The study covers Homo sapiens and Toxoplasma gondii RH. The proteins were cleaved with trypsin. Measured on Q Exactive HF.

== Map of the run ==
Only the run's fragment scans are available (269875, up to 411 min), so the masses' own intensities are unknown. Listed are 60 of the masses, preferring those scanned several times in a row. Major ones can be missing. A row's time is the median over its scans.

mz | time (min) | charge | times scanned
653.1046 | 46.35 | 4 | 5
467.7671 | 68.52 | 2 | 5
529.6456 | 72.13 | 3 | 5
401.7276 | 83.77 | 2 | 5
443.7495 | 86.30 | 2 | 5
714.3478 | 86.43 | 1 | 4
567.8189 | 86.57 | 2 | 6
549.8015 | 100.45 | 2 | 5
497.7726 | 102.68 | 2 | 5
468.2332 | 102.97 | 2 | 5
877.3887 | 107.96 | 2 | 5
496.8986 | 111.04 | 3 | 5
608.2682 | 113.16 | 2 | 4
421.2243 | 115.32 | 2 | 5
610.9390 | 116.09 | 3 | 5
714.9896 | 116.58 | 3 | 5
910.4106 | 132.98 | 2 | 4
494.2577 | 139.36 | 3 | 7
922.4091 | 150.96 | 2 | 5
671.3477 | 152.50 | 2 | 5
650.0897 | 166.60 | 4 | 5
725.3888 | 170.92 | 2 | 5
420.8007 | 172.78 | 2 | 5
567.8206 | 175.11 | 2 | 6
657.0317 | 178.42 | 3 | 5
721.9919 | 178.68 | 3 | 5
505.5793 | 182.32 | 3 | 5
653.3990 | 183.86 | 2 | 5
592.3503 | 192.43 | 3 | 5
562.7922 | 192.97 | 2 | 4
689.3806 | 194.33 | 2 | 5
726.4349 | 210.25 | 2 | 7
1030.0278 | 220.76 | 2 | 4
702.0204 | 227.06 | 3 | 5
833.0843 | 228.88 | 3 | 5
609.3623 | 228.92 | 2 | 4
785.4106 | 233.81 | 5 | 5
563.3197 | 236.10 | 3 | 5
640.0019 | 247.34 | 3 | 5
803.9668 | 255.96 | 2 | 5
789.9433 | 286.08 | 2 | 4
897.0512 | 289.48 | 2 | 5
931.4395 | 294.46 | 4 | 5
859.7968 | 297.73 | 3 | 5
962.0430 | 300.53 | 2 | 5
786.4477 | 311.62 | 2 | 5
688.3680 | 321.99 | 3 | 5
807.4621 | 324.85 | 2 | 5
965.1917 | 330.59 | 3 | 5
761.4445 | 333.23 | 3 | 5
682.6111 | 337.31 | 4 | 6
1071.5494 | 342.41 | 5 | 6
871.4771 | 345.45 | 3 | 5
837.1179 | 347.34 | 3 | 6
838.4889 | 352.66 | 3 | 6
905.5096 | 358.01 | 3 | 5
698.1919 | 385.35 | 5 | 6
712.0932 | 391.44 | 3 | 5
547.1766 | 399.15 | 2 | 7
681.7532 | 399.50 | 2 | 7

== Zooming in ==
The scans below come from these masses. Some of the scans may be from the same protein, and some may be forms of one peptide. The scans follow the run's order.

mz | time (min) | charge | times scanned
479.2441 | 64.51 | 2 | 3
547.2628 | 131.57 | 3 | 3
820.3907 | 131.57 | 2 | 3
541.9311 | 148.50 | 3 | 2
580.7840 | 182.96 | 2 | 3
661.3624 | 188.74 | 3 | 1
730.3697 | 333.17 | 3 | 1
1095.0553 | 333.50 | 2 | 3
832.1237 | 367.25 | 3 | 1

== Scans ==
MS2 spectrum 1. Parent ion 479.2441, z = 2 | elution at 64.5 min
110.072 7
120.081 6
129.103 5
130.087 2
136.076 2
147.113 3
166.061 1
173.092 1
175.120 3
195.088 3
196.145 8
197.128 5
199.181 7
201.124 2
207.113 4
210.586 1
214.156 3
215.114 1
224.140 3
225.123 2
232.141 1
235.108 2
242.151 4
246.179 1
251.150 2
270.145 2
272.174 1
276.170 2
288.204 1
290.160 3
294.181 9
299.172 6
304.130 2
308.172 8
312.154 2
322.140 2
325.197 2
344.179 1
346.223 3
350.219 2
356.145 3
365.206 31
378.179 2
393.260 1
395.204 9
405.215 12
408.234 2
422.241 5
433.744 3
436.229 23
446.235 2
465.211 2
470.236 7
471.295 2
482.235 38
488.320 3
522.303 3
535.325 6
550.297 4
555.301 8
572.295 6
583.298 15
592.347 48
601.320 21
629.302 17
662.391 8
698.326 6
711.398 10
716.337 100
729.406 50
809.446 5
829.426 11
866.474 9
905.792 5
Identified fragments:
- y1 +R, 175.120
- y2 +G, 232.141
- y3 +Y, 395.204
- y4 +S, 482.235
- y5 +F, 629.302
- y6 +S, 716.337
- y7 +L, 829.426
- b2 +QL, 242.151
- y2-NH3, 215.114
- y3-NH3, 378.179
- y4-NH3, 465.211
- y6-H2O, 698.326
- b2-H2O, 224.140
- b2-NH3, 225.123
- b3-NH3, 312.154
- a2, 214.156
- p-H2O++, 470.236
- internal SFS-H2O, 304.130
- internal SFS, 322.140
- imm(F), 120.081
- imm(Y), 136.076
Matches:
- QLSFSYGR [near certain, 99%]

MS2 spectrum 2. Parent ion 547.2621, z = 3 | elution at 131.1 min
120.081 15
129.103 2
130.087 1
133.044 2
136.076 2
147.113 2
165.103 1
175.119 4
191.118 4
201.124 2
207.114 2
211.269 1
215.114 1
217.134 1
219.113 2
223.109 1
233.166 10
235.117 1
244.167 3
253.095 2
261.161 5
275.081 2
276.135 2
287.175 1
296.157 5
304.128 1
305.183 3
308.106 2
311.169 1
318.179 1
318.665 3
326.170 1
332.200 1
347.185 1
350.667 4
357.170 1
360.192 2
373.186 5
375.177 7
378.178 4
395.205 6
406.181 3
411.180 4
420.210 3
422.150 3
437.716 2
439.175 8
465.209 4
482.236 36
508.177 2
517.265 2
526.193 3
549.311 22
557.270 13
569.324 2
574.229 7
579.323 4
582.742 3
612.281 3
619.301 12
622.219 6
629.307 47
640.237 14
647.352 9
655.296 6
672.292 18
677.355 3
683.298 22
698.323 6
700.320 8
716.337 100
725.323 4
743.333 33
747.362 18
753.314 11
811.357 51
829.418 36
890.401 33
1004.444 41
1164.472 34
Relative to scan 1, this peptide measures about 682.29 Da heavier. Shared peaks include that scan's y1, y3, y4, y5, y6 and y7.
Identified fragments:
- y1 +R, 175.119
- y3 +YG, 395.205
- y4 +S, 482.236
- y5 +F, 629.307
- y6 +S, 716.337
- y7 +L, 829.418
- b4, 439.175
- b6 +PF, 683.298
- b7 +Q, 811.357
- b7++, 406.181
- y2-NH3, 215.114
- y3-NH3, 378.178
- y4-NH3, 465.209
- y5-NH3, 612.281
- y6-H2O, 698.323
- b4-CH4SO, 375.177
- b6-CH4SO, 619.301
- b7-CH4SO, 747.362
- a4, 411.180
- internal LS, 201.124
- internal FQ, 276.135
- internal PFQ, 373.186
- imm(F), 120.081
- imm(Y), 136.076
Matches:
- M[+15.9949]GPHPFQLSFSYGR [near certain, 99%]
Looks chimeric with: LFAFC[+57.0215]NFADHDSAK, charge 3, m/z 548.25; its peaks: y1 147.113, b2 261.161, y3 305.183, b3 332.200, y4 420.210, y5 557.270, y6 672.292, y7 743.333, y8 890.401, y9 1004.444, y10 1164.472

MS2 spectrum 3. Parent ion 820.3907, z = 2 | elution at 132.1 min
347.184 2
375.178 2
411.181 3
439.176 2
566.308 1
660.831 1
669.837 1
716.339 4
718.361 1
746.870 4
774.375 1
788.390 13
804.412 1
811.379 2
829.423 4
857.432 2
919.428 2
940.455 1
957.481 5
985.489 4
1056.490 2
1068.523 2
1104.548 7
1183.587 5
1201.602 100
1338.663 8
The same neutral mass as scan 2, at another charge. The peaks in common include that scan's b4, y6 and y7.
Identified fragments:
- y6, 716.339
- y7 +L, 829.423
- y8 +Q, 957.481
- y9 +F, 1104.548
- y10 +P, 1201.602
- y11 +H, 1338.663
- y11++, 669.837
- y12++ +P, 718.361
- y13++ +G, 746.870
- b4, 439.176
- y8-NH3, 940.455
- y10-H2O, 1183.587
- y11-H2O++, 660.831
- b4-CH4SO, 375.178
- a4, 411.181
- p-CH4SO++, 788.390
- p-H2O++, 811.379
Matches:
- M[+15.9949]GPHPFQLSFSYGR [near certain, 99%]

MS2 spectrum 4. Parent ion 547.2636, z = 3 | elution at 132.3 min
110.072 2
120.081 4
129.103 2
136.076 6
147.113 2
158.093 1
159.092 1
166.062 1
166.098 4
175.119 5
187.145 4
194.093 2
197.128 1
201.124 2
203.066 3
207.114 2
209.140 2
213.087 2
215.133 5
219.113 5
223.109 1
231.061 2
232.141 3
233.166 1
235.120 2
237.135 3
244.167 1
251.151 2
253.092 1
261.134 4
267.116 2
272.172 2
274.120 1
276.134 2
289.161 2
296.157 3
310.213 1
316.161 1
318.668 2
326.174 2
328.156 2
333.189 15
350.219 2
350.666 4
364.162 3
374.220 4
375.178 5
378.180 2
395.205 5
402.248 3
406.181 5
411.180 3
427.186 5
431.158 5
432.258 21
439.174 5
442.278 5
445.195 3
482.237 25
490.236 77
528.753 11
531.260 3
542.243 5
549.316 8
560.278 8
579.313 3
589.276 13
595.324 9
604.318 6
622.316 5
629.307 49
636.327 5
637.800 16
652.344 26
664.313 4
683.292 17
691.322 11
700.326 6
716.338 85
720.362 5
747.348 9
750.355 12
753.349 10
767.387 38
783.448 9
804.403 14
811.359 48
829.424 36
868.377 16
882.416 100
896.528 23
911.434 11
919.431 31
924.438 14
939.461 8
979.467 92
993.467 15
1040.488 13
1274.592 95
The same neutral mass as scan 3, at another charge and at about the same time. Recurring here: that scan's b4, y6 and y7.
Identified fragments:
- y1 +R, 175.119
- y2 +G, 232.141
- y3 +Y, 395.205
- y4 +S, 482.237
- y5 +F, 629.307
- y6 +S, 716.338
- y7 +L, 829.424
- b4, 439.174
- b6 +PF, 683.292
- b7 +Q, 811.359
- b7++, 406.181
- b8 +L, 924.438
- y1-NH3, 158.093
- y3-NH3, 378.180
- b4-CH4SO, 375.178
- b9-H2O, 993.467
- a3, 274.120
- a4, 411.180
- imm(H), 110.072
- imm(F), 120.081
- imm(Y), 136.076
Matches:
- M[+15.9949]GPHPFQLSFSYGR [near certain, 99%]

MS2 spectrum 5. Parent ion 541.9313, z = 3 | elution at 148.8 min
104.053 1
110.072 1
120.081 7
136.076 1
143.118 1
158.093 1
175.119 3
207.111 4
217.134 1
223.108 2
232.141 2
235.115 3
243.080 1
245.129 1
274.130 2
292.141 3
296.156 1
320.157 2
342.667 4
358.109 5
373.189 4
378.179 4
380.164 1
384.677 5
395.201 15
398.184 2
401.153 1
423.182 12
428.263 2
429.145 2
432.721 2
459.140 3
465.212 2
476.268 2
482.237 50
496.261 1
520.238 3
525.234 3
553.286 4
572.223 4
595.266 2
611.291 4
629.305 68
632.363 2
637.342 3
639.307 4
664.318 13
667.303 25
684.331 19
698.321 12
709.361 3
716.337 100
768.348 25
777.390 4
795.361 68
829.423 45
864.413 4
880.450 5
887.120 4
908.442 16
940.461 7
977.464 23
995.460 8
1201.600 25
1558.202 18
Against scan 2, this peptide measures about 15.99 Da lighter. Recurring here: that scan's y1, y3, y4, y5, y6 and y7. Shifted by that mass, divided by the ion's charge: scan 2's b4 to 423.182, b6 to 667.303, b7 to 795.361, b7++ to 398.184.
Identified fragments:
- y1 +R, 175.119
- y2 +G, 232.141
- y3 +Y, 395.201
- y4 +S, 482.237
- y5 +F, 629.305
- y6 +S, 716.337
- y7 +L, 829.423
- y10 +PFQ, 1201.600
- b4, 423.182
- b5 +P, 520.238
- b6 +F, 667.303
- b7 +Q, 795.361
- b7++, 398.184
- b8 +L, 908.442
- y1-NH3, 158.093
- y3-NH3, 378.179
- y4-NH3, 465.212
- y5-H2O, 611.291
- y6-H2O, 698.321
- y8-NH3, 940.461
- y12-H2O++, 709.361
- b9-H2O, 977.464
- a6, 639.307
- a8, 880.450
- internal PF-CO, 217.134
- internal PF, 245.129
- internal GPH, 292.141
- internal PFQ, 373.189
- imm(M), 104.053
- imm(H), 110.072
- imm(F), 120.081
- imm(Y), 136.076
Matches:
- MGPHPFQLSFSYGR [near certain, 99%]

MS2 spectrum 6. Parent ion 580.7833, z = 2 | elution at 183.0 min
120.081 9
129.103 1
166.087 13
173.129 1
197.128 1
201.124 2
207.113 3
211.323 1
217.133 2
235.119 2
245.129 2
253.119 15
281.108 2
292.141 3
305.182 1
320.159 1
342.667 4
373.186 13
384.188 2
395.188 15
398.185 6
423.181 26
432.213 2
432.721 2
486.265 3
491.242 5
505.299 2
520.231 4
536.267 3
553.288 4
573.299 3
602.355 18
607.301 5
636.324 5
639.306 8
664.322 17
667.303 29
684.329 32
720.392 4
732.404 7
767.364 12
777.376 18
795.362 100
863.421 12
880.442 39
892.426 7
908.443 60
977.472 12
Compared with scan 5, this peptide measures about 463.22 Da lighter. The peaks in common include scan 5's b4, b5, b6, b7, b7++ and b8. Moved by the same mass: scan 5's y5 to 166.087 (y1 here), y6 to 253.119 (y2 here).
Identified fragments:
- y1 +F, 166.087
- y2 +S, 253.119
- b4, 423.181
- b5 +P, 520.231
- b6 +F, 667.303
- b7 +Q, 795.362
- b7++, 398.185
- b8 +L, 908.443
- b9-H2O, 977.472
- a4, 395.188
- a6, 639.306
- a7, 767.364
- internal LS-CO, 173.129
- internal LS, 201.124
- internal PF-CO, 217.133
- internal PH, 235.119
- internal PF, 245.129
- internal GPH, 292.141
- internal PFQ, 373.186
- internal PFQLS, 573.299
- internal PHPFQ, 607.301
- imm(F), 120.081
Matches:
- MGPHPFQLSF [near certain, 99%]

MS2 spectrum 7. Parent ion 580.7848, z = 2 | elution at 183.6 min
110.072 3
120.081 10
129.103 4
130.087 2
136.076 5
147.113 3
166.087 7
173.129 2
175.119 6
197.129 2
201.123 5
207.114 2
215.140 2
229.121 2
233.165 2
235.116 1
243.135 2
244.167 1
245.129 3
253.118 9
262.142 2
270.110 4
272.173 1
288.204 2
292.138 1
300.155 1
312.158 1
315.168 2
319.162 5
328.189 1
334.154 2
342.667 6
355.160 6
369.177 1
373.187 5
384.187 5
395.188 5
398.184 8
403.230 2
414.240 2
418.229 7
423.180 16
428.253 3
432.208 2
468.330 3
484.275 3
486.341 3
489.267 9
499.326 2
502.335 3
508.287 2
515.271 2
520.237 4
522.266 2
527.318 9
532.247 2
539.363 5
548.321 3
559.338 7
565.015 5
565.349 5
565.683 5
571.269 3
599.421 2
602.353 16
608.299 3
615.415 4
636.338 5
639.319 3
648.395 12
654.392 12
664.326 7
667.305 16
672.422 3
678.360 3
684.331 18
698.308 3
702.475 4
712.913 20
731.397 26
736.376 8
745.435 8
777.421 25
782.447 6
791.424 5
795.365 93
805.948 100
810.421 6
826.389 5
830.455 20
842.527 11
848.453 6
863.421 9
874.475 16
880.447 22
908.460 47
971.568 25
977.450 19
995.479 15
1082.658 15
Same precursor as scan 6. Shared peaks include that scan's b4, b5, b6, b7, b7++, b8, y1 and y2.
Identified fragments:
- y1 +F, 166.087
- y2 +S, 253.118
- y9++, 515.271
- b4, 423.180
- b5 +P, 520.237
- b6 +F, 667.305
- b6++, 334.154
- b7 +Q, 795.365
- b7++, 398.184
- b8 +L, 908.460
- b9 +S, 995.479
- b9-H2O, 977.450
- a4, 395.188
- a8, 880.447
- internal PFQ, 373.187
- imm(H), 110.072
- imm(F), 120.081
Matches:
- MGPHPFQLSF [near certain, 99%]

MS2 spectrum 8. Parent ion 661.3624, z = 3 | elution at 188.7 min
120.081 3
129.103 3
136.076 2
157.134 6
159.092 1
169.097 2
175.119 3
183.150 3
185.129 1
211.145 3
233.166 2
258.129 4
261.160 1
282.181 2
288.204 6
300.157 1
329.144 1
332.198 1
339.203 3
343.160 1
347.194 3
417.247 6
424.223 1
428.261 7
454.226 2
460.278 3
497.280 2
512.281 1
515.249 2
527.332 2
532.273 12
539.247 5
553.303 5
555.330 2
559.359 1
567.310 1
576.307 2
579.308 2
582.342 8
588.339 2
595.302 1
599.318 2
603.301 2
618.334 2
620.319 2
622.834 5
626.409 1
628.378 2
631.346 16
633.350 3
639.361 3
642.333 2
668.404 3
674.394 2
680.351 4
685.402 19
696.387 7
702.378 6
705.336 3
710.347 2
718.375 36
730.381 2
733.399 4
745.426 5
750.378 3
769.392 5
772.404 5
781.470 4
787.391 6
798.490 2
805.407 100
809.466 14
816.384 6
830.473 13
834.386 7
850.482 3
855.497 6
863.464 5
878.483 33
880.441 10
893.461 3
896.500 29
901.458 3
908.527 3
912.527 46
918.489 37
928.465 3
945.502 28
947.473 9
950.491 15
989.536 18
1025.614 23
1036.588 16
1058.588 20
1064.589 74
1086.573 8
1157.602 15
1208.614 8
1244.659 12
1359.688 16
Identified fragments:
- y1 +R, 175.119
- y2 +I, 288.204
- y3 +E, 417.247
- y4 +D, 532.273
- y5 +V, 631.346
- y6 +S, 718.375
- y7 +S, 805.407
- y8 +I, 918.489
- y9 +A, 989.536
- y10 +P, 1086.573
- b2 +LF, 261.160
- b3 +A, 332.198
- b5 +LH, 582.342
- b6 +G, 639.361
- b7 +G, 696.387
- b8 +L, 809.466
- b9 +S, 896.500
- b10++ +P, 497.280
- b11 +A, 1064.589
- y4-NH3, 515.249
- y4-NH3++, 258.129
- y7-H2O, 787.391
- y8-NH3, 901.458
- b9-H2O, 878.483
- a2, 233.166
- a8, 781.470
- internal AL-CO, 157.134
- internal PA, 169.097
- internal AL, 185.129
- internal PAI, 282.181
- imm(F), 120.081
Matches:
- LFALHGGLSPAISSVDEIR [near certain, 99%]
Looks chimeric with: LPLQDVYKIGGIGTVPVGR, charge 3, m/z 661.39; its peaks: b2 211.145, y4 428.261, y5 527.332, y6 628.378, y7 685.402, y8 798.490, y10 912.527, y11 1025.614

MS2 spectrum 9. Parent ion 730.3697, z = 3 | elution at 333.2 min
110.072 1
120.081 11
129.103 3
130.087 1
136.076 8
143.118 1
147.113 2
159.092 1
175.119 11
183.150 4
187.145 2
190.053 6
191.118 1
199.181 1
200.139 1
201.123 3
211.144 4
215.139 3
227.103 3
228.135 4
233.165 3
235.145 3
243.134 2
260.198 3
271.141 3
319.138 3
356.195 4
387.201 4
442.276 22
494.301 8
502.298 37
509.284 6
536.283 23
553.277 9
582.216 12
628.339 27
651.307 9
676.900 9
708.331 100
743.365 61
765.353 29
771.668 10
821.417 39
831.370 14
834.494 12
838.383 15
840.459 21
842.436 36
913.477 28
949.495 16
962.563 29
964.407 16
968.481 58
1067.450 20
Identified fragments:
- y1 +R, 175.119
- y4 +FVD, 536.283
- y5 +D, 651.307
- y6 +G, 708.331
- y7 +L, 821.417
- y8 +F, 968.481
- b3 +VGN, 271.141
- b6 +FLP, 628.339
- a2, 129.103
- internal GNF, 319.138
- imm(F), 120.081
- imm(Y), 136.076
Matches:
- VGNFLPETSYLFLGDFVDR [very likely, 90%]

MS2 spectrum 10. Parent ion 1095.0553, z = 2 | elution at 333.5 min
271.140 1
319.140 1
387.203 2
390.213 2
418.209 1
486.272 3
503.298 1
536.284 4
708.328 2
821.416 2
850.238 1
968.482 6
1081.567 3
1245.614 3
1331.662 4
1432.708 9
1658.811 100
Same neutral mass as scan 9, at another charge and at about the same time. The peaks in common include that scan's b3, y4, y6, y7 and y8.
Identified fragments:
- y4, 536.284
- y6 +GD, 708.328
- y7 +L, 821.416
- y8 +F, 968.482
- y9 +L, 1081.567
- y11 +SY, 1331.662
- y12 +T, 1432.708
- y14 +PE, 1658.811
- b3 +VGN, 271.140
- b4 +F, 418.209
- a4, 390.213
- internal GNF, 319.140
Matches:
- VGNFLPETSYLFLGDFVDR [near certain, 99%]

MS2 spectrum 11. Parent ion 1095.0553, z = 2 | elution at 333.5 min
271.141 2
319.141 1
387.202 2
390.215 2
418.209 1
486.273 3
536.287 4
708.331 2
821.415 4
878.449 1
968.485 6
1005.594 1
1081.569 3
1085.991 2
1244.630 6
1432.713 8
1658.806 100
Same precursor as scan 10 and at about the same time. Shared peaks include that scan's b4, y4, y6, y7, y8, y9, y12 and y14.
Identified fragments:
- y4, 536.287
- y6 +GD, 708.331
- y7 +L, 821.415
- y8 +F, 968.485
- y9 +L, 1081.569
- y10 +Y, 1244.630
- y12 +TS, 1432.713
- y14 +PE, 1658.806
- b3 +VGN, 271.141
- b4 +F, 418.209
- a4, 390.215
- internal GNF, 319.141
Matches:
- VGNFLPETSYLFLGDFVDR [near certain, 99%]

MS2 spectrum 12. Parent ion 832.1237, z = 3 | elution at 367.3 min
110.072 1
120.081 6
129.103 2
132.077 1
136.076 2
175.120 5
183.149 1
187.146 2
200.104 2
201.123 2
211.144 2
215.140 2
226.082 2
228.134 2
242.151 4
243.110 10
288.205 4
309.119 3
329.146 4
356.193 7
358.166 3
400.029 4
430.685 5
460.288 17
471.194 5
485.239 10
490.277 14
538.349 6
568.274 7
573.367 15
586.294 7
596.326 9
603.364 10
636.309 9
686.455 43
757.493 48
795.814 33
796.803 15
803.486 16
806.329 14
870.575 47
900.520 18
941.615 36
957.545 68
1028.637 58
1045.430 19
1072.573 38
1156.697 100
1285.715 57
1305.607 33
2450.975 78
Identified fragments:
- y1 +R, 175.120
- y2 +L, 288.205
- y4 +AT, 460.288
- y5 +L, 573.367
- y6 +L, 686.455
- y7 +A, 757.493
- y8 +L, 870.575
- y9 +A, 941.615
- y10 +S, 1028.637
- y12 +GA, 1156.697
- b2 +NQ, 243.110
- b3 +I, 356.193
- b4 +E, 485.239
- b5 +T, 586.294
- b2-NH3, 226.082
- b5-H2O, 568.274
- internal TL-CO, 187.146
- internal TL, 215.140
- internal QI, 242.151
- internal AEGA, 329.146
Matches:
- NQIETPEGVGLAEGASALALLATLR [near certain, 99%]

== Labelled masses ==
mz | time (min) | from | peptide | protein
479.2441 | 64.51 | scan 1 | QLSFSYGR | ald-1
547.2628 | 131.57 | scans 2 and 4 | M[+15.9949]GPHPFQLSFSYGR | ald-1
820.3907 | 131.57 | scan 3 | M[+15.9949]GPHPFQLSFSYGR | ald-1
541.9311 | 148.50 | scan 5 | MGPHPFQLSFSYGR | ald-1
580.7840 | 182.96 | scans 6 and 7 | MGPHPFQLSF | ald-1
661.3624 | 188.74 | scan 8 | LFALHGGLSPAISSVDEIR | Serine/threonine-protein phosphatase (B9PSA4)
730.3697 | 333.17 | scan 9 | VGNFLPETSYLFLGDFVDR | Serine/threonine-protein phosphatase (B9PSA4)
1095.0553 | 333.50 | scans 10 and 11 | VGNFLPETSYLFLGDFVDR | Serine/threonine-protein phosphatase (B9PSA4)
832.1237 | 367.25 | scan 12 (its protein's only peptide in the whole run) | NQIETPEGVGLAEGASALALLATLR | AP2 domain transcription factor AP2VIIb-3 (B9QC63) (rests on one peptide)

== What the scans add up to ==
- Scans 1, 2, 3, 4, 5, 6 and 7: 3 peptides of Fructose-bisphosphate aldolase 1 (ald-1, Q8I8I2, Toxoplasma gondii). These scans cover residues 291-304 of its 363 residues.
- Scans 8, 9, 10 and 11: 2 peptides of Serine/threonine-protein phosphatase (BN1205_033550, B9PSA4, Toxoplasma gondii). These scans cover residues 99-117 and 191-209 of its 338 residues.